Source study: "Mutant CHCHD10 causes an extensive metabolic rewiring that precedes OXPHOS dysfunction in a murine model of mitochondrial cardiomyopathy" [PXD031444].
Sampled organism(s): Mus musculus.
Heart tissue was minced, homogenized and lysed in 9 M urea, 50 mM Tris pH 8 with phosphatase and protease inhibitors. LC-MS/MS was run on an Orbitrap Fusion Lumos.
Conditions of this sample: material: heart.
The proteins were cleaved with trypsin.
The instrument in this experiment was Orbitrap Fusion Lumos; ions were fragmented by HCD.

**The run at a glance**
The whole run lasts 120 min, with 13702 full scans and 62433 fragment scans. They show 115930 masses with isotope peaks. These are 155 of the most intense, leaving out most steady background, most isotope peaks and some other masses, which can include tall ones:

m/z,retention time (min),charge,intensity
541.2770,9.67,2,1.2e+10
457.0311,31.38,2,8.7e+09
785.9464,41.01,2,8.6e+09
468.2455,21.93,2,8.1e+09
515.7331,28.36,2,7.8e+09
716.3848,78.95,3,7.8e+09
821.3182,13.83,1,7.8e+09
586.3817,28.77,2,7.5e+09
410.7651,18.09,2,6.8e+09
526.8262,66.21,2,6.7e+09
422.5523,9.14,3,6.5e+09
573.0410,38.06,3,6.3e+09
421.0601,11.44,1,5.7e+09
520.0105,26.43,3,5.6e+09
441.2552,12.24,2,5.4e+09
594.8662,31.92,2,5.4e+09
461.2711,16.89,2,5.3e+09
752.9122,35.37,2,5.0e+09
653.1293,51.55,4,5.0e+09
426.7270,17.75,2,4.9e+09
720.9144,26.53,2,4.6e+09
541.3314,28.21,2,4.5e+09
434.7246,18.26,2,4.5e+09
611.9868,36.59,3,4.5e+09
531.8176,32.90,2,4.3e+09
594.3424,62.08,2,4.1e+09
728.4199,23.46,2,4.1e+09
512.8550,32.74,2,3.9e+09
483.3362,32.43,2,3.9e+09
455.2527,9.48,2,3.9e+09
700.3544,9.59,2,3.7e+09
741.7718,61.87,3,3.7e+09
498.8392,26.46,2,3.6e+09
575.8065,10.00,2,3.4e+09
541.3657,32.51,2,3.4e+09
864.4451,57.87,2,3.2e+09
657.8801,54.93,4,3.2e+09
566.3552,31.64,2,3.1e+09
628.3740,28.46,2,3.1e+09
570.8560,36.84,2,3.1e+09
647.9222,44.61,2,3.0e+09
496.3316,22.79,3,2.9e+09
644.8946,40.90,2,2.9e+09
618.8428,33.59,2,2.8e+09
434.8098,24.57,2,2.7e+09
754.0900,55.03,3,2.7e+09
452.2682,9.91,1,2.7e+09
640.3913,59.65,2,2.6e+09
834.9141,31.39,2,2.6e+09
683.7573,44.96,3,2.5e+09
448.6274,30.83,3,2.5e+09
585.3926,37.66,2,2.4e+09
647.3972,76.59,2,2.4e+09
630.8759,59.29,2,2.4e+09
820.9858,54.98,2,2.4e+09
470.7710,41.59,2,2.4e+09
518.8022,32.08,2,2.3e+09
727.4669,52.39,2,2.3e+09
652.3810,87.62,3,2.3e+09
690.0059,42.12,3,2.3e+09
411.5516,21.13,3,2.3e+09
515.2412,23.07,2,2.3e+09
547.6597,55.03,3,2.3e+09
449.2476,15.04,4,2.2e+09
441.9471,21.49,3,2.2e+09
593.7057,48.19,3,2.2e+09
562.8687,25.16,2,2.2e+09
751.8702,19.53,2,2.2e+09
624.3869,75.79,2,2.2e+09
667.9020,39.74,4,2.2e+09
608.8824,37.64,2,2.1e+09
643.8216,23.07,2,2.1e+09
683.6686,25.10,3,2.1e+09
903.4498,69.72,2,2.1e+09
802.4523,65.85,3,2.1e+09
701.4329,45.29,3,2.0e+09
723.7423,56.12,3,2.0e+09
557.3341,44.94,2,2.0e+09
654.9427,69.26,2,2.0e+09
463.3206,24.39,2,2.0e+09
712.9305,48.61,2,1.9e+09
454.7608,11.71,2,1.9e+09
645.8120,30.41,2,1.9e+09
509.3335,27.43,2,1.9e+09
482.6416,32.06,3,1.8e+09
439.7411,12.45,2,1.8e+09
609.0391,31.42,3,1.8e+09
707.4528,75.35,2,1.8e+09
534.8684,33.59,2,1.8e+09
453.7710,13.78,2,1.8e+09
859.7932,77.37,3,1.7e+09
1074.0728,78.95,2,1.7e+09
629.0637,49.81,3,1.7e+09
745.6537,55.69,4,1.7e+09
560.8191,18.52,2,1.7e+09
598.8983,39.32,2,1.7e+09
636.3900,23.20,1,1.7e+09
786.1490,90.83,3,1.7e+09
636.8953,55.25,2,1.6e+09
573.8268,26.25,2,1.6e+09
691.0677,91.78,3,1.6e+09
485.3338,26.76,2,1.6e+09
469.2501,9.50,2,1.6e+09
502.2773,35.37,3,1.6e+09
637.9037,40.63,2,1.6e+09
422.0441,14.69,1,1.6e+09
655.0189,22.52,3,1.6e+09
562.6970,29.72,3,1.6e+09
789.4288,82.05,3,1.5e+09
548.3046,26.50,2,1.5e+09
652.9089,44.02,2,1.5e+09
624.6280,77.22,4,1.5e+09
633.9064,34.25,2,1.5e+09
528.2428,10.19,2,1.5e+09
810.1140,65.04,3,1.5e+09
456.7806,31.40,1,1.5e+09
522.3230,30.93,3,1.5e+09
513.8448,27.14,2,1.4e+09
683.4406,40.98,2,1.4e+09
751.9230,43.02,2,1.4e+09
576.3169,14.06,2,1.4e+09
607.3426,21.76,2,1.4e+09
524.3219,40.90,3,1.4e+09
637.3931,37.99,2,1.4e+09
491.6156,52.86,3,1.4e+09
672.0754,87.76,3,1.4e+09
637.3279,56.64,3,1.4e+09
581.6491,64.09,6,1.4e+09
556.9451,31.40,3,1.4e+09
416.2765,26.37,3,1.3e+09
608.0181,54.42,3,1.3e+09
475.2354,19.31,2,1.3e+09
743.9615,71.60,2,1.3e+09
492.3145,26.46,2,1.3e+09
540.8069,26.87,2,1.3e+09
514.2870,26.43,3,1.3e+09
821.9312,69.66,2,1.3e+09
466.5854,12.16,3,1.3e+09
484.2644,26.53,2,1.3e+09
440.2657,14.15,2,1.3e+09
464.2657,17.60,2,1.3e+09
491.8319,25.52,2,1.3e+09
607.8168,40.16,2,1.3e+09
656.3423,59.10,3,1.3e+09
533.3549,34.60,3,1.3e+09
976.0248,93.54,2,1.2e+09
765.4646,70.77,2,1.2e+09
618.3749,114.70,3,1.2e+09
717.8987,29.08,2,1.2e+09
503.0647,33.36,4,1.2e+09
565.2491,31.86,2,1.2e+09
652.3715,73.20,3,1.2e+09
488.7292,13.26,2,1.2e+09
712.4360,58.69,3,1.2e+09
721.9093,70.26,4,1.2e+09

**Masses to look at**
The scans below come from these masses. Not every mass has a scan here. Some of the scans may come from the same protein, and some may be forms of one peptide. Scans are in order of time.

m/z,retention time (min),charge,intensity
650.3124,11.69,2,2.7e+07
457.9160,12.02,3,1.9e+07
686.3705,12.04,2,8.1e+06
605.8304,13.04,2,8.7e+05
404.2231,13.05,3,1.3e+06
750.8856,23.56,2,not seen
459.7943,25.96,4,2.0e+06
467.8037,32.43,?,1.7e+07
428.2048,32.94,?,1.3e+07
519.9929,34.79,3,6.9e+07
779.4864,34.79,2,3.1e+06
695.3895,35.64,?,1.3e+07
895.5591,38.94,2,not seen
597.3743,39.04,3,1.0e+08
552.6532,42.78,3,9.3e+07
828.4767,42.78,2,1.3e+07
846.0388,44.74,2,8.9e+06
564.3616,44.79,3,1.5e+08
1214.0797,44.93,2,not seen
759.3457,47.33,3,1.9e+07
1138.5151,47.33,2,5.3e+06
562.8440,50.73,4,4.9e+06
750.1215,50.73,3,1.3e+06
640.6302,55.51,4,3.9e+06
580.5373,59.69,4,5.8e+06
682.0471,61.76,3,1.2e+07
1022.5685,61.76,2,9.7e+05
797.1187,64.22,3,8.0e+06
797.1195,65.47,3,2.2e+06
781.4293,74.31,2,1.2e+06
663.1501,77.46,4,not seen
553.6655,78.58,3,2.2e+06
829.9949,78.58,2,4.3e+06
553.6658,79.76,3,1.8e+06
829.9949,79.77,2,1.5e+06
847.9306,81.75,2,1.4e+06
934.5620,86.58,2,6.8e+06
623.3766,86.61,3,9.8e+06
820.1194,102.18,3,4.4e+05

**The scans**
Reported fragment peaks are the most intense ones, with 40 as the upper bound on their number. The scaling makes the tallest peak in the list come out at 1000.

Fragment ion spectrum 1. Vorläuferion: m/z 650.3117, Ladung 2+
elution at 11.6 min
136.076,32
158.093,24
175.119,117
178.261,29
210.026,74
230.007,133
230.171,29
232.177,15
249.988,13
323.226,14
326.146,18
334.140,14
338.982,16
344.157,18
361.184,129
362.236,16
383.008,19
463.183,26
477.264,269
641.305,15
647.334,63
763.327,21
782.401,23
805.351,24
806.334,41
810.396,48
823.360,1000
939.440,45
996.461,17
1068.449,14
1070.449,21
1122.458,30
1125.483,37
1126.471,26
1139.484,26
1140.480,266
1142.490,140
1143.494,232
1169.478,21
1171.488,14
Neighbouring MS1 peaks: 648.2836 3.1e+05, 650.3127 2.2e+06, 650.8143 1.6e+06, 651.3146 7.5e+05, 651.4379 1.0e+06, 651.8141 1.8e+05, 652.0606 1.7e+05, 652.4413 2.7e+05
Explained peaks: 175.119 y1 +R; 361.184 y3 +GE; 823.360 y7; 362.236 b1 +[+304.2071]-G; 477.264 b2 +D; 647.334 b4 +P[+15.9949]G; 810.396 b5 +Y; 939.440 b6 +E; 996.461 b7 +G; 158.093 y1-NH3; 344.157 y3-NH3; 805.351 y7-H2O; 806.334 y7-NH3; 782.401 a5; 641.305 parent-H2O^2+; 334.140 internal-P[+15.9949]GY; 463.183 internal-P[+15.9949]GYE; 136.076 immonium Y
Suggested sequence: [+304.2071]-GDP[+15.9949]GYEGER
Chance of being right: 0.75
Other possibilities: something unlisted (0.25)

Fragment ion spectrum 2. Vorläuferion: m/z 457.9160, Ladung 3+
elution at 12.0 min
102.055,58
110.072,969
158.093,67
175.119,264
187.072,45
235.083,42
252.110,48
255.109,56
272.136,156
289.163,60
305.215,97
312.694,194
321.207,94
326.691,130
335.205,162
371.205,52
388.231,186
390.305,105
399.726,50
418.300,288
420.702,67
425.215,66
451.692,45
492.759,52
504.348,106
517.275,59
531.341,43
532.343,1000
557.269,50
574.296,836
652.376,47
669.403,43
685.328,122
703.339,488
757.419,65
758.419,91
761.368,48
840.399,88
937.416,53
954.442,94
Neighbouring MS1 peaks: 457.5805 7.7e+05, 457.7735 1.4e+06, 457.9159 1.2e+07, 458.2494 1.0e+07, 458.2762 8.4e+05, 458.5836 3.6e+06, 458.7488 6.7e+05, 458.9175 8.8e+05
Explained peaks: 175.119 y1 +R; 289.163 y2 +N; 388.231 y3 +V; 517.275 y4 +E; 574.296 y5 +G; 703.339 y6 +E; 840.399 y7 +H; 420.702 y7^2+; 954.442 y8 +N; 418.300 b1 +[+304.2071]-I; 532.343 b2 +N; 669.403 b3 +H; 335.205 b3^2+; 399.726 b4^2+ +E; 492.759 b6^2+ +GE; 158.093 y1-NH3; 272.136 y2-NH3; 371.205 y3-NH3; 557.269 y5-NH3; 685.328 y6-H2O; 937.416 y8-NH3; 652.376 b3-NH3; 326.691 b3-NH3^2+; 390.305 a1; 504.348 a2; 187.072 internal-EG; 252.110 internal-NH; 102.055 immonium E; 110.072 immonium H; 305.215 tag ion
Suggested sequence: [+304.2071]-INHEGEVNR
Chance of being right: 0.99
Other possibilities: n/a

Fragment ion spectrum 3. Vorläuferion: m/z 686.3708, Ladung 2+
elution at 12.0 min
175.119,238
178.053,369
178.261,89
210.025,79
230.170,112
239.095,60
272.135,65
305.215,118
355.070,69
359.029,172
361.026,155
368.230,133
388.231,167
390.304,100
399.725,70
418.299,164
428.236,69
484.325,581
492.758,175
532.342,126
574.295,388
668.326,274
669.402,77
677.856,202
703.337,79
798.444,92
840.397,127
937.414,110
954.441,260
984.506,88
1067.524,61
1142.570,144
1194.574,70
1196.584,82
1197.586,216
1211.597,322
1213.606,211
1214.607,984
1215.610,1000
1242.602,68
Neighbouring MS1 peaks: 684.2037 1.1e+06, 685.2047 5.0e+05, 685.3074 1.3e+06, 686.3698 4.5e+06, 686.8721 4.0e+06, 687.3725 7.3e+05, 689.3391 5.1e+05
The same neutral mass as scan 2, in a different charge state and at about the same time. Shared peaks include scan 2's b4^2+, b6^2+, y1, y3, y5, y6, y7 and y8.
Explained peaks: 175.119 y1 +R; 388.231 y3 +VN; 574.295 y5 +GE; 703.337 y6 +E; 840.397 y7 +H; 954.441 y8 +N; 418.299 b1 +[+304.2071]-I; 532.342 b2 +N; 669.402 b3 +H; 798.444 b4 +E; 399.725 b4^2+; 428.236 b5^2+ +G; 984.506 b6 +E; 492.758 b6^2+; 272.135 y2-NH3; 937.414 y8-NH3; 390.304 a1; 677.856 parent-NH3^2+; 305.215 tag ion
Suggested sequence: [+304.2071]-INHEGEVNR
Chance of being right: 0.99
Other possibilities: n/a

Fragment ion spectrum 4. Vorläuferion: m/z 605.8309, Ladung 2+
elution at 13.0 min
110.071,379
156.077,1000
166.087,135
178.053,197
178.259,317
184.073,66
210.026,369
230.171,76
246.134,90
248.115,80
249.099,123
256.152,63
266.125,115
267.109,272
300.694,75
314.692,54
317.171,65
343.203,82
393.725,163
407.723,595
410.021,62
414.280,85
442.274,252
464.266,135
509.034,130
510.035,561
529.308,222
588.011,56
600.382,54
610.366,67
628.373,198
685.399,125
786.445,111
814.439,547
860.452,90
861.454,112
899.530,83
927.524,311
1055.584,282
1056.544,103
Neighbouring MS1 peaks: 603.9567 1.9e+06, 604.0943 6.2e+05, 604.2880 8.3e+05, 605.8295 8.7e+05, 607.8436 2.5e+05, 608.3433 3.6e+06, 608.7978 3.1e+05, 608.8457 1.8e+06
Explained peaks: 156.077 y1 +H; 442.274 b1 +[+304.2071]-H; 529.308 b2 +S; 628.373 b3 +V; 685.399 b4 +G; 343.203 b4^2+; 814.439 b5 +E; 407.723 b5^2+; 927.524 b6 +L; 464.266 b6^2+; 1055.584 b7 +Q; 266.125 y2-H2O; 267.109 y2-NH3; 610.366 b3-H2O; 414.280 a1; 600.382 a3; 786.445 a5; 899.530 a6; 110.071 immonium H
Suggested sequence: [+304.2071]-HSVGELQH
Chance of being right: 0.99
Other possibilities: n/a

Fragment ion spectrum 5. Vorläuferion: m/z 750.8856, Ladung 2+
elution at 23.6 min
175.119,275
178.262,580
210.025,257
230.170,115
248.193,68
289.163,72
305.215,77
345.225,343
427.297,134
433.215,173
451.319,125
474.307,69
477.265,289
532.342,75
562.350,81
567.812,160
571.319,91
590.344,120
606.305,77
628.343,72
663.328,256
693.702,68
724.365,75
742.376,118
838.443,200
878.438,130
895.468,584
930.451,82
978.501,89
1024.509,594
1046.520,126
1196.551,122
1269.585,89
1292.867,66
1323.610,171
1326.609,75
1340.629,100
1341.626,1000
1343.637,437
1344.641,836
Explained peaks: 175.119 y1 +R; 345.225 y3 +GL; 571.319 y5 +PE; 628.343 y6 +G; 838.443 y8 +PP[+15.9949]; 895.468 y9 +G; 1024.509 y10 +E; 477.265 b2 +[+304.2071]-GD; 606.305 b3 +E; 663.328 b4 +G; 930.451 b7 +PP[+15.9949]G; 724.365 y7-NH3; 878.438 y9-NH3; 742.376 parent-NH3^2+; 305.215 tag ion
Suggested sequence: [+304.2071]-GDEGPP[+15.9949]GPEGLR
Chance of being right: 0.75
Other possibilities: something unlisted (0.25)

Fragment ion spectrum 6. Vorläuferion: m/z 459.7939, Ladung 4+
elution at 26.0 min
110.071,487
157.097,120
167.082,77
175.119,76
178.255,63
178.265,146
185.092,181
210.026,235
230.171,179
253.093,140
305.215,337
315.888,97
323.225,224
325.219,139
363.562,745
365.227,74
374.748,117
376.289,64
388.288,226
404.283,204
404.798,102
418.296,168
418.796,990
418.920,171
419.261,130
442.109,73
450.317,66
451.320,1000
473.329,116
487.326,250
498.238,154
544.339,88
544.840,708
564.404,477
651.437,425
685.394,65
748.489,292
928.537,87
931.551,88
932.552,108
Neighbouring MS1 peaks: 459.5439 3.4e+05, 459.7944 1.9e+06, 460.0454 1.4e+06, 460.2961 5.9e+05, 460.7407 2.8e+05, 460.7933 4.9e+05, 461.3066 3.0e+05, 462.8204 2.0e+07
Explained peaks: 451.320 y1 +K[+304.2071]; 564.404 y2 +L; 651.437 y3 +S; 748.489 y4 +P; 374.748 y4^2+; 404.283 b1 +[+304.2071]-V; 418.796 b2^2+ +K[+304.2071]; 487.326 b3^2+ +H; 325.219 b3^3+; 544.840 b4^2+ +D; 363.562 b4^3+; 376.289 a1; 157.097 internal-PS-CO; 167.082 internal-PS-H2O; 185.092 internal-PS; 253.093 internal-HD; 685.394 internal-K[+304.2071]HD; 110.071 immonium H; 305.215 tag ion
Suggested sequence: [+304.2071]-VK[+304.2071]HDPSLK[+304.2071]
Chance of being right: 0.99
Other possibilities: n/a

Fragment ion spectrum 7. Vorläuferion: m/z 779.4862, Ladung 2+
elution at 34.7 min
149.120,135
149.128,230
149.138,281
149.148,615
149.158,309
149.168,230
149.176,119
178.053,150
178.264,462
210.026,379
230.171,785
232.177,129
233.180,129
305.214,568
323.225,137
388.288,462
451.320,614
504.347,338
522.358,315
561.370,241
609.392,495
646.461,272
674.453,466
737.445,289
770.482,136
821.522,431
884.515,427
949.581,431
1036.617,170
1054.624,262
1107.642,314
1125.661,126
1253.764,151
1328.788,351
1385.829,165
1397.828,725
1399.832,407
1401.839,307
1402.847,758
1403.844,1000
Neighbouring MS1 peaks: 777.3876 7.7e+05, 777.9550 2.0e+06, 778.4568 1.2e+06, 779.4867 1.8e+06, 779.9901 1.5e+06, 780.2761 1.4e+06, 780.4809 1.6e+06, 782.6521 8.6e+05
Explained peaks: 451.320 y1 +K[+304.2071]; 522.358 y2 +A; 609.392 y3 +S; 737.445 y4 +Q; 884.515 y5 +F; 1054.624 y7 +GI; 1125.661 y8 +A; 504.347 b2 +K[+304.2071]A; 561.370 b3 +G; 674.453 b4 +I; 821.522 b5 +F; 949.581 b6 +Q; 1036.617 b7 +S; 1107.642 b8 +A; 646.461 a4; 770.482 parent-H2O^2+; 305.214 tag ion
Suggested sequence: K[+304.2071]AGIFQSAK[+304.2071]
Chance of being right: 0.90
Other possibilities: [+304.2071]-KAGIFQSAK[+304.2071] (0.05)

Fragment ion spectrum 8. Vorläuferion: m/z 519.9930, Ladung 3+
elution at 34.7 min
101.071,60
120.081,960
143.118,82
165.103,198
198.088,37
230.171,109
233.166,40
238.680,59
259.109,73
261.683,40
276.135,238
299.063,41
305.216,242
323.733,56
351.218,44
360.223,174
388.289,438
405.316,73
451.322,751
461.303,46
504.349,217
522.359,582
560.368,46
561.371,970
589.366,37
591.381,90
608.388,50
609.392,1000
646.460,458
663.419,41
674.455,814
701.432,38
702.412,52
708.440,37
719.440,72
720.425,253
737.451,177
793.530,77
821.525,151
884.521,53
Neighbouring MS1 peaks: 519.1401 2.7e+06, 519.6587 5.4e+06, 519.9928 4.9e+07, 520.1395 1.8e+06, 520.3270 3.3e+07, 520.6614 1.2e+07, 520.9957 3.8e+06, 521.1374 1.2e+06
Same neutral mass as scan 7, in a different charge state and at about the same time. Recurring here: scan 7's b3, b4, b5, y1, y2, y3, y4 and y5.
Explained peaks: 451.322 y1 +K[+304.2071]; 522.359 y2 +A; 261.683 y2^2+; 609.392 y3 +S; 737.451 y4 +Q; 884.521 y5 +F; 504.349 b2 +K[+304.2071]A; 561.371 b3 +G; 674.455 b4 +I; 821.525 b5 +F; 591.381 y3-H2O; 719.440 y4-H2O; 720.425 y4-NH3; 360.223 y4-H2O^2+; 405.316 a1; 646.460 a4; 793.530 a5; 276.135 internal-FQ; 101.071 immonium Q; 120.081 immonium F; 305.216 tag ion
Suggested sequence: K[+304.2071]AGIFQSAK[+304.2071]
Chance of being right: 0.90
Other possibilities: [+304.2071]-KAGIFQSAK[+304.2071] (0.05)

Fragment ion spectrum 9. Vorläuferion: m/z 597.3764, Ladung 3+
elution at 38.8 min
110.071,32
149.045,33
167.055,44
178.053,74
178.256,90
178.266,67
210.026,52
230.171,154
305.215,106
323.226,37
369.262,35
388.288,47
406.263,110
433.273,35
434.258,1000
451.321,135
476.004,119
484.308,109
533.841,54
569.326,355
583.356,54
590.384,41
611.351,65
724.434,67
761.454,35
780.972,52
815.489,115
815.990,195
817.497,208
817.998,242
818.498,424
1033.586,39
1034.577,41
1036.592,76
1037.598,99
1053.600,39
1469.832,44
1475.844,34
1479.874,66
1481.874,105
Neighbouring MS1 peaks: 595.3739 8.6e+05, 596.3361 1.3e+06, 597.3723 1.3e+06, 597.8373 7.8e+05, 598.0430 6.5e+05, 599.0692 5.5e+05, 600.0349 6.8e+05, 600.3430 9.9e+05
Explained peaks: 451.321 y1 +K[+304.2071]; 611.351 y2 +C[+57.0215]; 724.434 y3 +L; 1053.600 y6 +TEV; 369.262 b1^2+ +[+304.2071]-K[+304.2071]; 484.308 b3^2+ +TE; 533.841 b4^2+ +V; 590.384 b5^2+ +L; 305.215 tag ion
Suggested sequence: [+304.2071]-K[+304.2071]TEVLC[+57.0215]K[+304.2071]
Chance of being right: 0.90
Other possibilities: n/a

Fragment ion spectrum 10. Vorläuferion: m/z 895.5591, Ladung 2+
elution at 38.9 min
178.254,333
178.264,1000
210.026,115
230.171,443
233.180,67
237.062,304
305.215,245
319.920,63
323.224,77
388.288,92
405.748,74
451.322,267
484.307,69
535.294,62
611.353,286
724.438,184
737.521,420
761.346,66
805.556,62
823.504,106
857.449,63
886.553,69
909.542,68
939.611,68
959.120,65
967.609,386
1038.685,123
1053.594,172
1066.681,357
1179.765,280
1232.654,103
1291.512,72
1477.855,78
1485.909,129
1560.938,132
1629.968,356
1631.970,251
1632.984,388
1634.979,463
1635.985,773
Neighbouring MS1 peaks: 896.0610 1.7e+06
Same neutral mass as scan 9, at another charge and at about the same time. Shared peaks include that scan's y1, y2, y3 and y6.
Explained peaks: 451.322 y1 +K[+304.2071]; 611.353 y2 +C[+57.0215]; 724.438 y3 +L; 823.504 y4 +V; 1053.594 y6 +TE; 737.521 b1 +[+304.2071]-K[+304.2071]; 967.609 b3 +TE; 1066.681 b4 +V; 1179.765 b5 +L; 939.611 a3; 1038.685 a4; 886.553 parent-H2O^2+; 305.215 tag ion
Suggested sequence: [+304.2071]-K[+304.2071]TEVLC[+57.0215]K[+304.2071]
Chance of being right: 0.99
Other possibilities: n/a

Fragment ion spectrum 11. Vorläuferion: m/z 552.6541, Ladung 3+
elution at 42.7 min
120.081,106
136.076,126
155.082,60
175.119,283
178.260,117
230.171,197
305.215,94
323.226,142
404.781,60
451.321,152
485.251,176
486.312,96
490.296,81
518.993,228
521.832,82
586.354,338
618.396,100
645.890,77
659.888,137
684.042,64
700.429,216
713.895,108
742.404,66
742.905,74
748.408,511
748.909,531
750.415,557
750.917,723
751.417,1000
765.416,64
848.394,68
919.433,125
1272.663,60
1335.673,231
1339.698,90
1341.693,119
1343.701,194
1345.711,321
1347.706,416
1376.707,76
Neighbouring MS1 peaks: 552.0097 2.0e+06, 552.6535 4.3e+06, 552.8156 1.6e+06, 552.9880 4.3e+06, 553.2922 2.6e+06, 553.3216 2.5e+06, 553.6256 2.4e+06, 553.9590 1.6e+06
Explained peaks: 175.119 y1 +R; 485.251 y3 +FY; 848.394 y6 +YAE; 919.433 y7 +A; 404.781 b2^2+ +[+304.2071]-K[+304.2071]A; 486.312 b3^2+ +Y; 521.832 b4^2+ +A; 586.354 b5^2+ +E; 659.888 b6^2+ +F; 120.081 immonium F; 136.076 immonium Y; 305.215 tag ion
Suggested sequence: [+304.2071]-K[+304.2071]AYAEFYR
Chance of being right: 0.99
Other possibilities: n/a

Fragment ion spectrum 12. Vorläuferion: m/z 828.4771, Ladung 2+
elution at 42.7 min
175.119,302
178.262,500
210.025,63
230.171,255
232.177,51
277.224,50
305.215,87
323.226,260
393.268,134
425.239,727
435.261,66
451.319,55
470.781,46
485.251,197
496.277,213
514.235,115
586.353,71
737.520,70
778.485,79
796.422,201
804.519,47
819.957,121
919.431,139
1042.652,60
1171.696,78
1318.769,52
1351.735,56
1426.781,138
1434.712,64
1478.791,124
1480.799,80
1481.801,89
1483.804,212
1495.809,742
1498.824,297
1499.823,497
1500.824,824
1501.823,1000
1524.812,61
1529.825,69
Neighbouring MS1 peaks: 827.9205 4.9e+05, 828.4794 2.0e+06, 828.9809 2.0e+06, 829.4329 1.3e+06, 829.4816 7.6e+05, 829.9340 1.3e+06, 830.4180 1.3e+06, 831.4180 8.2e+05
Same neutral mass as scan 11, at another charge and at about the same time. Shared peaks include that scan's b5^2+, y1, y3 and y7.
Explained peaks: 175.119 y1 +R; 485.251 y3 +FY; 919.431 y7; 737.520 b1 +[+304.2071]-K[+304.2071]; 1042.652 b4 +AYA; 1171.696 b5 +E; 586.353 b5^2+; 1318.769 b6 +F; 819.957 parent-NH3^2+; 305.215 tag ion
Suggested sequence: [+304.2071]-K[+304.2071]AYAEFYR
Chance of being right: 0.90
Other possibilities: n/a

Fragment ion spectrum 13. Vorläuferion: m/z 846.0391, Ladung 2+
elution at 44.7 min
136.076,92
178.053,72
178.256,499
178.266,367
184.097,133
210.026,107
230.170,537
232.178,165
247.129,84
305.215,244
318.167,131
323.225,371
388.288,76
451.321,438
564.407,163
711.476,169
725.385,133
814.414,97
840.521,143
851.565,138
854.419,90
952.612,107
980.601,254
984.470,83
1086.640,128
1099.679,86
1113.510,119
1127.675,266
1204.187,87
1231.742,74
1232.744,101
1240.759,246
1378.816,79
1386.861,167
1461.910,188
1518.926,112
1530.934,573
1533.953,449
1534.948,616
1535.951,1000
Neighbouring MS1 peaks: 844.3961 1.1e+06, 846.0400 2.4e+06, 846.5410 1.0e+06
Explained peaks: 451.321 y1 +K[+304.2071]; 564.407 y2 +L; 711.476 y3 +F; 840.521 y4 +E; 851.565 b3 +[+304.2071]-GGK[+304.2071]; 980.601 b4 +E; 1127.675 b5 +F; 1240.759 b6 +L; 952.612 a4; 1099.679 a5; 305.215 tag ion
Suggested sequence: [+304.2071]-GGK[+304.2071]EFLK[+304.2071]
Chance of being right: 0.90
Other possibilities: n/a

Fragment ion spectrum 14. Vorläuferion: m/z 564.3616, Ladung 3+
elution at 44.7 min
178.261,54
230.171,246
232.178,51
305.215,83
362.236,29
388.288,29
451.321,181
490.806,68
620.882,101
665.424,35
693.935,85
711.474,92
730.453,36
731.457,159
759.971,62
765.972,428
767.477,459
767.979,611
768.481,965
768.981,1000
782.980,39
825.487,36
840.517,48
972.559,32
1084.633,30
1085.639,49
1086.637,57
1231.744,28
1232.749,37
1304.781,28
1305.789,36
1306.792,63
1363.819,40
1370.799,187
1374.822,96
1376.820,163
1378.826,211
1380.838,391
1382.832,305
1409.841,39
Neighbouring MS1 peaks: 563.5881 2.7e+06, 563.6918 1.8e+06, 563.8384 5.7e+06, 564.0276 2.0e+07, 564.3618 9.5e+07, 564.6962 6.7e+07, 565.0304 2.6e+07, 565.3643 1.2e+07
Same neutral mass as scan 13, in a different charge state and at about the same time. Shared peaks include scan 13's y1, y3 and y4.
Explained peaks: 451.321 y1 +K[+304.2071]; 711.474 y3 +FL; 840.517 y4 +E; 665.424 y6^2+ +GK[+304.2071]; 362.236 b1 +[+304.2071]-G; 490.806 b4^2+ +GK[+304.2071]E; 620.882 b6^2+ +FL; 305.215 tag ion
Suggested sequence: [+304.2071]-GGK[+304.2071]EFLK[+304.2071]
Chance of being right: 0.90
Other possibilities: n/a

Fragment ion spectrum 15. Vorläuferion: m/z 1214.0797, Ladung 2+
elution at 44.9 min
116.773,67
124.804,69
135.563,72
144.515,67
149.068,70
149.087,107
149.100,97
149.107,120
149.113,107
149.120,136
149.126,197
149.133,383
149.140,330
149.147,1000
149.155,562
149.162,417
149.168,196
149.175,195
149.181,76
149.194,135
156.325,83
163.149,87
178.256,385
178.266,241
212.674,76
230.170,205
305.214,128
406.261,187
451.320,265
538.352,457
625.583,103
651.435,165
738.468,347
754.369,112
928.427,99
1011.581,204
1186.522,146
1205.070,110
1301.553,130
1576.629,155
Explained peaks: 451.320 y1 +K[+304.2071]; 538.352 y2 +S; 651.435 y3 +L; 738.468 y4 +S; 1011.581 y6 +C[+57.0215]I; 406.261 b1 +[+304.2071]-T; 754.369 b4 +TC[+57.0215]S; 928.427 b6 +SS; 1186.522 b8 +EE; 1301.553 b9 +D; 1205.070 parent-H2O^2+; 305.214 tag ion
Suggested sequence: [+304.2071]-TTC[+57.0215]SSSEEDDC[+57.0215]ISLSK[+304.2071]
Chance of being right: 0.99
Other possibilities: n/a

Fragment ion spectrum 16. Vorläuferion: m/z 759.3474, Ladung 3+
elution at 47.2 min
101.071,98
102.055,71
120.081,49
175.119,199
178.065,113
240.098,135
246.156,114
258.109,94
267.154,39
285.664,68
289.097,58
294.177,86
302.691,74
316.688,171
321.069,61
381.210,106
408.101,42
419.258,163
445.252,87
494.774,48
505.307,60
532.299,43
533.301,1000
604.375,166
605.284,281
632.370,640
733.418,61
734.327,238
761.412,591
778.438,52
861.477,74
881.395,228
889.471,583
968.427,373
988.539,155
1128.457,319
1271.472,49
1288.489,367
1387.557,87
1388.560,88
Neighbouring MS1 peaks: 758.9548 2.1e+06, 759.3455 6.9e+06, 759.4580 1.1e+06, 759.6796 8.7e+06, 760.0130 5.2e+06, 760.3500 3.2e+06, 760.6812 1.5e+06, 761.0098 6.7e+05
Explained peaks: 175.119 y1 +R; 246.156 y2 +A; 445.252 y4 +QA; 605.284 y5 +C[+57.0215]; 734.327 y6 +E; 881.395 y7 +F; 968.427 y8 +S; 1128.457 y9 +C[+57.0215]; 1288.489 y10 +C[+57.0215]; 1387.557 y11 +V; 419.258 b1 +[+304.2071]-N; 533.301 b2 +N; 632.370 b3 +V; 761.412 b4 +E; 889.471 b5 +Q; 988.539 b6 +V; 1271.472 y10-NH3; 505.307 a2; 604.375 a3; 733.418 a4; 861.477 a5; 240.098 internal-EQ-H2O; 258.109 internal-EQ; 289.097 internal-C[+57.0215]Q; 321.069 internal-C[+57.0215]C[+57.0215]; 408.101 internal-C[+57.0215]C[+57.0215]S; 101.071 immonium Q; 102.055 immonium E; 120.081 immonium F; 1388.560 y11 iso1
Suggested sequence: [+304.2071]-NNVEQVC[+57.0215]C[+57.0215]SFEC[+57.0215]QAAR
Chance of being right: 0.99
Other possibilities: n/a

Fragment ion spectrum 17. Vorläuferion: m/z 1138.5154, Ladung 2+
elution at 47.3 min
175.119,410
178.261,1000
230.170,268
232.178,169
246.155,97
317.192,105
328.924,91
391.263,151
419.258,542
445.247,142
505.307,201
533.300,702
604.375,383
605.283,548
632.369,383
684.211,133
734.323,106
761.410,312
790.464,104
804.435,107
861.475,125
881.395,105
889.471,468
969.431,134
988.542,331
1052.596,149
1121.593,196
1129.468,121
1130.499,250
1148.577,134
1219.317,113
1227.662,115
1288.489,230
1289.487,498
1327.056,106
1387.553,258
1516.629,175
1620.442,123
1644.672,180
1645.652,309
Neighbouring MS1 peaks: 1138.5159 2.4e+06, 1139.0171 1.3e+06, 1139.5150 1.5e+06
The same neutral mass as scan 16, at another charge and at about the same time. Recurring here: scan 16's y1, y2, y4, y5, y6, y7, y10 and y11.
Explained peaks: 175.119 y1 +R; 246.155 y2 +A; 317.192 y3 +A; 445.247 y4 +Q; 605.283 y5 +C[+57.0215]; 734.323 y6 +E; 881.395 y7 +F; 1288.489 y10 +C[+57.0215]C[+57.0215]S; 1387.553 y11 +V; 1644.672 y13 +EQ; 419.258 b1 +[+304.2071]-N; 533.300 b2 +N; 632.369 b3 +V; 761.410 b4 +E; 889.471 b5 +Q; 988.542 b6 +V; 1148.577 b7 +C[+57.0215]; 391.263 a1; 505.307 a2; 604.375 a3; 861.475 a5
Suggested sequence: [+304.2071]-NNVEQVC[+57.0215]C[+57.0215]SFEC[+57.0215]QAAR
Chance of being right: 0.99
Other possibilities: n/a

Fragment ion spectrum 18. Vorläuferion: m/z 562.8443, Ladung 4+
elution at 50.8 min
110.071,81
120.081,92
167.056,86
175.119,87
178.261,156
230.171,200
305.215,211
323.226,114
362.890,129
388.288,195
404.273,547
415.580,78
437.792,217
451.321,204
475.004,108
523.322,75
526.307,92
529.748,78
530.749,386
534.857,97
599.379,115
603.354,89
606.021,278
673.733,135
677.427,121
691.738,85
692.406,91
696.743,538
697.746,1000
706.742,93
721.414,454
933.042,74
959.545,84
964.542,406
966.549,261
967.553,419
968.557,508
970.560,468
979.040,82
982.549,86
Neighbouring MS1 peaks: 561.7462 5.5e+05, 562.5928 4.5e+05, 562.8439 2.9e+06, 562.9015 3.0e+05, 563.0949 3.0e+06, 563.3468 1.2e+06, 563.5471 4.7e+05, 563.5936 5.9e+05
Explained peaks: 451.321 y1 +K[+304.2071]; 404.273 y4^2+ +ISR; 526.307 y6^2+ +ED; 523.322 b2 +[+304.2071]-FA; 534.857 b4^2+ +LK[+304.2071]; 599.379 b5^2+ +E; 721.414 b7^2+ +ED; 677.427 y3-NH3; 120.081 immonium F; 305.215 tag ion
Suggested sequence: [+304.2071]-FALK[+304.2071]EEDISRK[+304.2071]
Chance of being right: 0.99
Other possibilities: n/a

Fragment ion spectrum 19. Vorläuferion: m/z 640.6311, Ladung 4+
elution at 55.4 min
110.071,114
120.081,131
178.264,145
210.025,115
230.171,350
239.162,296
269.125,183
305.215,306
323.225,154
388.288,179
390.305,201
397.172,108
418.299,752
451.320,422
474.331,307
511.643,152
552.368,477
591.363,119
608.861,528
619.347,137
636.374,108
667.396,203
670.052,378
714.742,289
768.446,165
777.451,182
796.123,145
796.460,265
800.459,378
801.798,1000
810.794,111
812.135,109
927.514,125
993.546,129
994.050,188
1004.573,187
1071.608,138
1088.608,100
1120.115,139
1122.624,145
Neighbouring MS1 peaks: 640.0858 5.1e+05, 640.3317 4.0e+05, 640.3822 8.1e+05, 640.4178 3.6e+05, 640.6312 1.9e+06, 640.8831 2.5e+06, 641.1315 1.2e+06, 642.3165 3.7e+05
Explained peaks: 451.320 y1 +K[+304.2071]; 552.368 y2 +T; 667.396 y3 +D; 768.446 y4 +T; 1071.608 y13^2+; 714.742 y13^3+; 418.299 b1 +[+304.2071]-I; 474.331 b3^2+ +PK[+304.2071]; 1004.573 b12^2+; 670.052 b12^3+; 390.305 a1; 636.374 parent-NH3^4+; 120.081 immonium F; 305.215 tag ion
Suggested sequence: [+304.2071]-IPK[+304.2071]PSRDELFTDTK[+304.2071]
Chance of being right: 0.90
Other possibilities: n/a

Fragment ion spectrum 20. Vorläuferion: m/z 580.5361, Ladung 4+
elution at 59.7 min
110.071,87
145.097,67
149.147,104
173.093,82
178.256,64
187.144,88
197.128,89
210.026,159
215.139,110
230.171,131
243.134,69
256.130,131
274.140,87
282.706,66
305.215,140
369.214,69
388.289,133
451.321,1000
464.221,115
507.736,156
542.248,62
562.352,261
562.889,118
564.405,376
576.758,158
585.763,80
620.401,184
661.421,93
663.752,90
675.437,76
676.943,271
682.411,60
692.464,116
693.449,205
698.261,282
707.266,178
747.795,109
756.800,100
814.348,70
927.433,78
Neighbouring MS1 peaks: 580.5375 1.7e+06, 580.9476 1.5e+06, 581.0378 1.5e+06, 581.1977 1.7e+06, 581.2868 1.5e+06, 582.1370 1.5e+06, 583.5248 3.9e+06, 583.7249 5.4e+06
Explained peaks: none
Suggested sequence: none found

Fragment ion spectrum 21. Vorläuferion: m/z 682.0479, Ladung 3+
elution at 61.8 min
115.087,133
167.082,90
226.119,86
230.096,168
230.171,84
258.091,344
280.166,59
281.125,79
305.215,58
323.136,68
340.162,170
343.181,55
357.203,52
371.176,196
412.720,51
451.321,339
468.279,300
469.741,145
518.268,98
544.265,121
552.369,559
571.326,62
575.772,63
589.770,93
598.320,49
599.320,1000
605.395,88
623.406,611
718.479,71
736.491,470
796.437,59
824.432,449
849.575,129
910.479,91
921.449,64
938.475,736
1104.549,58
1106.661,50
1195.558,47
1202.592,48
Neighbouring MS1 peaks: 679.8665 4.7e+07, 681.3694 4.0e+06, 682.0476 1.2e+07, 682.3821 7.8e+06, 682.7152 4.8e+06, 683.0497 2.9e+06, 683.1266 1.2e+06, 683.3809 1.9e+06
Explained peaks: 451.321 y1 +K[+304.2071]; 552.369 y2 +T; 623.406 y3 +A; 736.491 y4 +I; 849.575 y5 +I; 1106.661 y7 +PC[+57.0215]; 468.279 b1 +[+304.2071]-Y; 599.320 b2 +M; 824.432 b4 +PQ; 938.475 b5 +N; 1195.558 b7 +PC[+57.0215]; 605.395 y3-H2O; 718.479 y4-H2O; 921.449 b5-NH3; 571.326 a2; 796.437 a4; 910.479 a5; 226.119 internal-PQ; 230.096 internal-PC[+57.0215]-CO; 258.091 internal-PC[+57.0215]; 340.162 internal-PQN; 371.176 internal-PC[+57.0215]I; 305.215 tag ion
Suggested sequence: [+304.2071]-YMPQNPC[+57.0215]IIATK[+304.2071]
Chance of being right: 0.99
Other possibilities: n/a

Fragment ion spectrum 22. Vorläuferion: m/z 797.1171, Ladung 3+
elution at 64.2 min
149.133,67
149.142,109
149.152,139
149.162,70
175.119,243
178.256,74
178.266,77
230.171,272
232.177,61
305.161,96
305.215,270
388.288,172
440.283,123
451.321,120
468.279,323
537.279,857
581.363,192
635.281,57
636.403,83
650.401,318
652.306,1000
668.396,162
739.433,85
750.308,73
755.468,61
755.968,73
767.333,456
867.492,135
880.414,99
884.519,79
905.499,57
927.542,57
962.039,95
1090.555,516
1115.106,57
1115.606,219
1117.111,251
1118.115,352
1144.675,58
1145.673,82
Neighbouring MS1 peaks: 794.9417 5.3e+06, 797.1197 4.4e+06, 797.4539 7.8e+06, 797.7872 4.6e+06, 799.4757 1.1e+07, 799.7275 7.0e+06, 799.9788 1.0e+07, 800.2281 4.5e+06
Explained peaks: 175.119 y1 +R; 537.279 y4 +SQF; 652.306 y5 +D; 767.333 y6 +N[+0.9840]; 880.414 y7 +L; 1090.555 y9 +PL; 468.279 b1 +[+304.2071]-Y; 581.363 b2 +L; 668.396 b3 +S; 739.433 b4 +A; 867.492 b5 +Q; 650.401 b6^2+ +K[+304.2071]; 755.468 b8^2+ +PL; 305.161 y2-NH3; 635.281 y5-NH3; 750.308 y6-NH3; 962.039 b12-NH3^2+; 440.283 a1; 305.215 tag ion; 755.968 b8^2+ iso1
Suggested sequence: [+304.2071]-YLSAQK[+304.2071]PLLN[+0.9840]DSQFR
Chance of being right: 0.99
Other possibilities: n/a

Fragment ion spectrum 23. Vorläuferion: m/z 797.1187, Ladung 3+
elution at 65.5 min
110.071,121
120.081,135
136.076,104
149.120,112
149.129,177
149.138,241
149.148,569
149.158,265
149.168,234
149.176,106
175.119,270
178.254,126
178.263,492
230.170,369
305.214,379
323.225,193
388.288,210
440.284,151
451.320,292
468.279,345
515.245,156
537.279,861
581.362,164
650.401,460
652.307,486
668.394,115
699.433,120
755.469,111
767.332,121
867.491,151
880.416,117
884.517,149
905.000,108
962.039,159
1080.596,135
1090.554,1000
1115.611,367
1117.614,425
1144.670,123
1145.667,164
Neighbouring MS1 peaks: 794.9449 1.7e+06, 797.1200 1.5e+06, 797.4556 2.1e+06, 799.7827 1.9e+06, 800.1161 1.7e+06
The same precursor as scan 22. The peaks in common include scan 22's b6^2+, b8^2+, y1, y4, y5, y6, y7 and y9.
Explained peaks: 175.119 y1 +R; 537.279 y4 +SQF; 652.307 y5 +D; 767.332 y6 +N[+0.9840]; 880.416 y7 +L; 1090.554 y9 +PL; 905.000 y13^2+; 468.279 b1 +[+304.2071]-Y; 581.362 b2 +L; 668.394 b3 +S; 867.491 b5 +AQ; 650.401 b6^2+ +K[+304.2071]; 755.469 b8^2+ +PL; 962.039 b12-NH3^2+; 440.284 a1; 120.081 immonium F; 136.076 immonium Y; 305.214 tag ion
Suggested sequence: [+304.2071]-YLSAQK[+304.2071]PLLN[+0.9840]DSQFR
Chance of being right: 0.99
Other possibilities: n/a

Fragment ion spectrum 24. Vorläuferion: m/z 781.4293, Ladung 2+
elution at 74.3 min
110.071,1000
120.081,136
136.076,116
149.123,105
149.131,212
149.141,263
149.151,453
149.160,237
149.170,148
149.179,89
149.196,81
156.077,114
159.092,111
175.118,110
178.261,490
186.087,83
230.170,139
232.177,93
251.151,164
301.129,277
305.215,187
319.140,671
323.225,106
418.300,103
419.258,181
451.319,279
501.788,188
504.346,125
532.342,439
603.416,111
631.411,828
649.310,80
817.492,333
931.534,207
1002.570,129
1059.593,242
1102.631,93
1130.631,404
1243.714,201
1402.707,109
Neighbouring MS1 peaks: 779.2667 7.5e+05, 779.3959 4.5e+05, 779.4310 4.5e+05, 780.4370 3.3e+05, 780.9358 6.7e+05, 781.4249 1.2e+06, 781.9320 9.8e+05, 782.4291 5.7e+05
Explained peaks: 319.140 y2 +HY; 419.258 b1 +[+304.2071]-N; 532.342 b2 +L; 631.411 b3 +V; 817.492 b4 +W; 931.534 b5 +N; 1002.570 b6 +A; 1059.593 b7 +G; 1130.631 b8 +A; 1243.714 b9 +L; 301.129 y2-H2O; 504.346 a2; 603.416 a3; 1102.631 a8; 186.087 internal-NA; 251.151 internal-LH; 110.071 immonium H; 136.076 immonium Y; 159.092 immonium W; 305.215 tag ion
Suggested sequence: [+304.2071]-NLVWNAGALHY
Chance of being right: 0.99
Other possibilities: n/a

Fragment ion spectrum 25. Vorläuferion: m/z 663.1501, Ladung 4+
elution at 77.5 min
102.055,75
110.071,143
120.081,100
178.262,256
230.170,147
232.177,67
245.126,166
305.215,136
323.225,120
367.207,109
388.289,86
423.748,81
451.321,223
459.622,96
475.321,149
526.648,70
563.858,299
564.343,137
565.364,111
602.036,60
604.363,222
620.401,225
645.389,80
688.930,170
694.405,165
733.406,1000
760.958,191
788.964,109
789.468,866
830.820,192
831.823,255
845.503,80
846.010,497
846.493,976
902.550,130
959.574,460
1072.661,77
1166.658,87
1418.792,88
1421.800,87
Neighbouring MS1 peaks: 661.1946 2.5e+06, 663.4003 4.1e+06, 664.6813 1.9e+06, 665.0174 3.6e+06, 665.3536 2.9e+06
Explained peaks: 451.321 y1 +K[+304.2071]; 565.364 y2 +N; 694.405 y3 +E; 563.858 y4^2+ +K[+304.2071]; 620.401 y5^2+ +L; 688.930 y6^2+ +H; 459.622 y6^3+; 760.958 y8^2+ +GS; 789.468 y9^2+ +G; 526.648 y9^3+; 846.010 y10^2+ +I; 564.343 y10^3+; 902.550 y11^2+ +L; 602.036 y11^3+; 475.321 b2 +[+304.2071]-GL; 604.363 b3 +E; 733.406 b4 +E; 846.493 b5 +L; 959.574 b6 +L; 1072.661 b7 +I; 102.055 immonium E; 110.071 immonium H; 305.215 tag ion
Suggested sequence: [+304.2071]-GLEELLIGGSHLK[+304.2071]ENK[+304.2071]
Chance of being right: 0.99
Other possibilities: n/a

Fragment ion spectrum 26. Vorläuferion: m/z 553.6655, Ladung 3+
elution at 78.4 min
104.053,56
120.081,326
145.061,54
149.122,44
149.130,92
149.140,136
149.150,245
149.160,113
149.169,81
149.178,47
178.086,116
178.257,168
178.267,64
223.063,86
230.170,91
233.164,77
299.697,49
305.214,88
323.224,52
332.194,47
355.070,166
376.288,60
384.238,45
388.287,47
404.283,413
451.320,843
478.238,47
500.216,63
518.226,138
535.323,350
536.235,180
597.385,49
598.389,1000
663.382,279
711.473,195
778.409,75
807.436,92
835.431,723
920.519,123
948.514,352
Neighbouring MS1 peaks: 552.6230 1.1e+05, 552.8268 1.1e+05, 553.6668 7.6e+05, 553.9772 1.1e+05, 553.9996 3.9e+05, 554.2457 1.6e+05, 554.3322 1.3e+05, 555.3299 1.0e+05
Explained peaks: 451.320 y1 +K[+304.2071]; 598.389 y2 +F; 299.697 y2^2+; 711.473 y3 +L; 404.283 b1 +[+304.2071]-V; 535.323 b2 +M; 663.382 b3 +Q; 778.409 b4 +N[+0.9840]; 835.431 b5 +G; 948.514 b6 +L; 376.288 a1; 807.436 a5; 920.519 a6; 104.053 immonium M; 120.081 immonium F; 305.214 tag ion
Suggested sequence: [+304.2071]-VMQN[+0.9840]GLLFK[+304.2071]
Chance of being right: 0.99
Other possibilities: n/a

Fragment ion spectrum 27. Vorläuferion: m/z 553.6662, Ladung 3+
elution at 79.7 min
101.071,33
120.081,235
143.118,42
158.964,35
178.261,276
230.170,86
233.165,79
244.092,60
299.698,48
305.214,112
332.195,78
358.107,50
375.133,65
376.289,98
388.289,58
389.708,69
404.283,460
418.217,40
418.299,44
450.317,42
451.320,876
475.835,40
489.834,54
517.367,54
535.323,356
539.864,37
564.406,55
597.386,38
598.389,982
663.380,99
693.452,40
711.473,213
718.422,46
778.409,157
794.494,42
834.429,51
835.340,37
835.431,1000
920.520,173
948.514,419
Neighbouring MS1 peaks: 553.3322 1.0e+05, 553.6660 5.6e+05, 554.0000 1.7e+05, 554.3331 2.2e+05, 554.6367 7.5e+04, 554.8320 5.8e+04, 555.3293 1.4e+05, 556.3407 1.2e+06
Same precursor as scan 26. Shared peaks include scan 26's b3, b4, b5, b6, y1, y2, y2^2+ and y3.
Explained peaks: 451.320 y1 +K[+304.2071]; 598.389 y2 +F; 299.698 y2^2+; 711.473 y3 +L; 404.283 b1 +[+304.2071]-V; 535.323 b2 +M; 663.380 b3 +Q; 778.409 b4 +N[+0.9840]; 835.431 b5 +G; 948.514 b6 +L; 376.289 a1; 920.520 a6; 244.092 internal-QN[+0.9840]; 375.133 internal-MQN[+0.9840]; 101.071 immonium Q; 120.081 immonium F; 305.214 tag ion
Suggested sequence: [+304.2071]-VMQN[+0.9840]GLLFK[+304.2071]
Chance of being right: 0.99
Other possibilities: n/a

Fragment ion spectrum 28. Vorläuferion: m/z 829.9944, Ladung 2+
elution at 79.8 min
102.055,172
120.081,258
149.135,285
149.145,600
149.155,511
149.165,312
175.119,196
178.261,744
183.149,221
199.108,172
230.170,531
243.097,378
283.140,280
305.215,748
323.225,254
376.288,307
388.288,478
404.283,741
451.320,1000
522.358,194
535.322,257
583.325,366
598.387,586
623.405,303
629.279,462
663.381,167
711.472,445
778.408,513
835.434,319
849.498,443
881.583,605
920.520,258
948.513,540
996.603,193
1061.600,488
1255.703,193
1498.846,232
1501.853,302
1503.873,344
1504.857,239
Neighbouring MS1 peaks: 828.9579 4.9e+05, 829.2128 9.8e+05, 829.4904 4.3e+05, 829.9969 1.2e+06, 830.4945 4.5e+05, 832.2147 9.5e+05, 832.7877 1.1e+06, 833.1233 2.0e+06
The same neutral mass as scan 26, at another charge. The peaks in common include that scan's b2, b3, b4, b5, b6, y1, y2 and y3.
Explained peaks: 451.320 y1 +K[+304.2071]; 598.387 y2 +F; 711.472 y3 +L; 881.583 y5 +GL; 996.603 y6 +N[+0.9840]; 1255.703 y8 +MQ; 404.283 b1 +[+304.2071]-V; 535.322 b2 +M; 663.381 b3 +Q; 778.408 b4 +N[+0.9840]; 835.434 b5 +G; 948.513 b6 +L; 1061.600 b7 +L; 376.288 a1; 920.520 a6; 120.081 immonium F; 305.215 tag ion
Suggested sequence: [+304.2071]-VMQN[+0.9840]GLLFK[+304.2071]
Chance of being right: 0.99
Other possibilities: n/a

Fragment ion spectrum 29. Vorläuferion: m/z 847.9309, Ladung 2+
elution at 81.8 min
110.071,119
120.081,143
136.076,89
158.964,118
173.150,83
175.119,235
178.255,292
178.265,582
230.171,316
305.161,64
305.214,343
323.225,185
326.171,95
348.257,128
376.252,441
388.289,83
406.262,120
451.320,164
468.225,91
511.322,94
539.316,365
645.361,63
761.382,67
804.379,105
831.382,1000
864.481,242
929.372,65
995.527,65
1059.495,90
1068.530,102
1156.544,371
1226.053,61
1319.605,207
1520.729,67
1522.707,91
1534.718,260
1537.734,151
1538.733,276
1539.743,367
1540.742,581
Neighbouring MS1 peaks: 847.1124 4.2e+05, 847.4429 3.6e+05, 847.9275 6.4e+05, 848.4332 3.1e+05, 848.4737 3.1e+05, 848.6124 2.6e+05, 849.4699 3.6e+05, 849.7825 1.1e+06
Explained peaks: 175.119 y1 +R; 831.382 y6; 1059.495 y8 +LD; 1156.544 y9 +P; 1319.605 y10 +Y; 376.252 b1 +[+304.2071]-A; 539.316 b2 +Y; 864.481 b5 +PLD; 995.527 b6 +M; 1520.729 b10; 305.161 y2-NH3; 468.225 y3-NH3; 348.257 a1; 511.322 a2; 326.171 internal-PLD; 120.081 immonium F; 136.076 immonium Y; 305.214 tag ion
Suggested sequence: [+304.2071]-AYPLDMSQYFR
Chance of being right: 0.99
Other possibilities: n/a

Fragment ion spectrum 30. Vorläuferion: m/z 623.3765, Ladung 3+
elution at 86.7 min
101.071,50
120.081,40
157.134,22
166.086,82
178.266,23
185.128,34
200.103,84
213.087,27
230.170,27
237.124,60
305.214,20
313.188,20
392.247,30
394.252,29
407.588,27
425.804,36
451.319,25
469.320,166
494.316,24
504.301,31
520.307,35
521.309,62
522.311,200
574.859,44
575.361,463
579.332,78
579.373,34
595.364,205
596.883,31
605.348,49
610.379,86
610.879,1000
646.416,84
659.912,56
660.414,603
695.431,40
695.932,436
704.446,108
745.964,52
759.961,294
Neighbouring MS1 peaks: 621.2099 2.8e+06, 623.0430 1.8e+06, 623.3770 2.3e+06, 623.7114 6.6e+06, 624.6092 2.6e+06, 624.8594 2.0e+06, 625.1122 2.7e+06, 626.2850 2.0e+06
Explained peaks: 166.086 y1 +F; 237.124 y2 +A; 425.804 b2^2+ +[+304.2071]-K[+304.2071]L; 469.320 b3^2+ +S; 575.361 b5^2+ +PD; 610.879 b6^2+ +A; 660.414 b7^2+ +V; 695.932 b8^2+ +A; 759.961 b9^2+ +Q; 157.134 internal-LA-CO; 185.128 internal-LA; 200.103 internal-AQ; 213.087 internal-PD; 313.188 internal-AQL; 101.071 immonium Q; 120.081 immonium F; 305.214 tag ion
Suggested sequence: [+304.2071]-K[+304.2071]LSPDAVAQLAF
Chance of being right: 0.99
Other possibilities: n/a

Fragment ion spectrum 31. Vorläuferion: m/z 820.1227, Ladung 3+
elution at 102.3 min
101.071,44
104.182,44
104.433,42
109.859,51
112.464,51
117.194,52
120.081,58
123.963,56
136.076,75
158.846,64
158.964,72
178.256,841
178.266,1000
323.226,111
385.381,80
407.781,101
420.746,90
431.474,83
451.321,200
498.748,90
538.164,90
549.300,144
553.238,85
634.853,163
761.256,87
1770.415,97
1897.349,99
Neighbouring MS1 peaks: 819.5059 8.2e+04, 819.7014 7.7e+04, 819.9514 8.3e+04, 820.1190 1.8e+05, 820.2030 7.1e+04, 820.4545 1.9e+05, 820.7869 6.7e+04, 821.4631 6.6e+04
Explained peaks: none
Suggested sequence: unidentified

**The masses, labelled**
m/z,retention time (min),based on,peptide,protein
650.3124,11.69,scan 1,[+304.2071]-GDP[+15.9949]GYEGER (uncertain),"Col6a1, if the peptide is right"
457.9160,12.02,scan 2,[+304.2071]-INHEGEVNR,Rbbp4 (or a close relative)
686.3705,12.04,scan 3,[+304.2071]-INHEGEVNR,Rbbp4 (or a close relative)
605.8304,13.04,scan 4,[+304.2071]-HSVGELQH,Cpt2
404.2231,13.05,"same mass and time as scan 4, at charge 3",[+304.2071]-HSVGELQH,Cpt2
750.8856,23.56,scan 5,[+304.2071]-GDEGPP[+15.9949]GPEGLR (uncertain),"Col6a1, if the peptide is right"
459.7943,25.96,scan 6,[+304.2071]-VK[+304.2071]HDPSLK[+304.2071],Nfasc
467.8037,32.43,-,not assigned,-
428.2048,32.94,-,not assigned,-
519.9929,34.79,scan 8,K[+304.2071]AGIFQSAK[+304.2071] (site uncertain),Cox6c
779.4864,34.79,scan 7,K[+304.2071]AGIFQSAK[+304.2071] (site uncertain),Cox6c
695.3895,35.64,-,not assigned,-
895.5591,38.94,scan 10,[+304.2071]-K[+304.2071]TEVLC[+57.0215]K[+304.2071],Cpt2
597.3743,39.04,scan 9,[+304.2071]-K[+304.2071]TEVLC[+57.0215]K[+304.2071],Cpt2
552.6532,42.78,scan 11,[+304.2071]-K[+304.2071]AYAEFYR,Cox6c
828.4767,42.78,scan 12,[+304.2071]-K[+304.2071]AYAEFYR,Cox6c
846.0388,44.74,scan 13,[+304.2071]-GGK[+304.2071]EFLK[+304.2071],Cpt2
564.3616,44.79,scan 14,[+304.2071]-GGK[+304.2071]EFLK[+304.2071],Cpt2
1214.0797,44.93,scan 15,[+304.2071]-TTC[+57.0215]SSSEEDDC[+57.0215]ISLSK[+304.2071],Mtfr1l
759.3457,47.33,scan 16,[+304.2071]-NNVEQVC[+57.0215]C[+57.0215]SFEC[+57.0215]QAAR,Col6a1
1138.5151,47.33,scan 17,[+304.2071]-NNVEQVC[+57.0215]C[+57.0215]SFEC[+57.0215]QAAR,Col6a1
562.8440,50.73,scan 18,[+304.2071]-FALK[+304.2071]EEDISRK[+304.2071],Mtfr1l
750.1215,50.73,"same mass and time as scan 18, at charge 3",[+304.2071]-FALK[+304.2071]EEDISRK[+304.2071],Mtfr1l
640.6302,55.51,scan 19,[+304.2071]-IPK[+304.2071]PSRDELFTDTK[+304.2071],Cpt2
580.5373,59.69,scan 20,not assigned,-
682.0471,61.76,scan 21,[+304.2071]-YMPQNPC[+57.0215]IIATK[+304.2071],Rbbp4
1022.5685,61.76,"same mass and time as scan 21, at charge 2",[+304.2071]-YMPQNPC[+57.0215]IIATK[+304.2071],Rbbp4
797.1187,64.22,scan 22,[+304.2071]-YLSAQK[+304.2071]PLLN[+0.9840]DSQFR,Cpt2
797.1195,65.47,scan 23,[+304.2071]-YLSAQK[+304.2071]PLLN[+0.9840]DSQFR,Cpt2
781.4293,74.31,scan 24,[+304.2071]-NLVWNAGALHY,Col6a1
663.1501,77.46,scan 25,[+304.2071]-GLEELLIGGSHLK[+304.2071]ENK[+304.2071],Col6a1
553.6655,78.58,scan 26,[+304.2071]-VMQN[+0.9840]GLLFK[+304.2071],Gpd1l
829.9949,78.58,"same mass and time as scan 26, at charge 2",[+304.2071]-VMQN[+0.9840]GLLFK[+304.2071],Gpd1l
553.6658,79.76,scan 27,[+304.2071]-VMQN[+0.9840]GLLFK[+304.2071],Gpd1l
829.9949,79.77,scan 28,[+304.2071]-VMQN[+0.9840]GLLFK[+304.2071],Gpd1l
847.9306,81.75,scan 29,[+304.2071]-AYPLDMSQYFR,Cpt2
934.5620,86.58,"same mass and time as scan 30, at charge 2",[+304.2071]-K[+304.2071]LSPDAVAQLAF,Cpt2
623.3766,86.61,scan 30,[+304.2071]-K[+304.2071]LSPDAVAQLAF,Cpt2
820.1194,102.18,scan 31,not assigned,-

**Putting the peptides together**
- Scans 2, 3 and 21: 2 peptides of Histone-binding protein RBBP4 (Rbbp4, Q60972). These scans cover residues 121-129 and 132-143 of its 425 residues. 1 of the peptides could also come from a close relative.
- Scans 4, 9, 10, 13, 14, 19, 22, 23, 29 and 30: 7 peptides of Carnitine O-palmitoyltransferase 2, mitochondrial (Cpt2, P52825). These scans cover residues 64-85, 209-219, 226-239, 451-457, 460-471 and 523-530 of its 658 residues.
- Scans 7, 8, 11 and 12: 2 peptides of Cytochrome c oxidase subunit 6C (Cox6c, Q9CPQ1). These scans cover residues 48-55 and 68-76 of its 76 residues.
- Scans 15 and 18: 2 peptides of Mitochondrial fission regulator 1-like (Mtfr1l, Q9CWE0). These scans cover residues 217-232 and 277-287 of its 289 residues.
- Scans 16, 17, 24 and 25: 3 peptides of Collagen alpha-1(VI) chain (Col6a1, Q04857). These scans cover residues 82-92, 135-150 and 240-255 of its 1025 residues. Scans 1 and 5 may belong here too.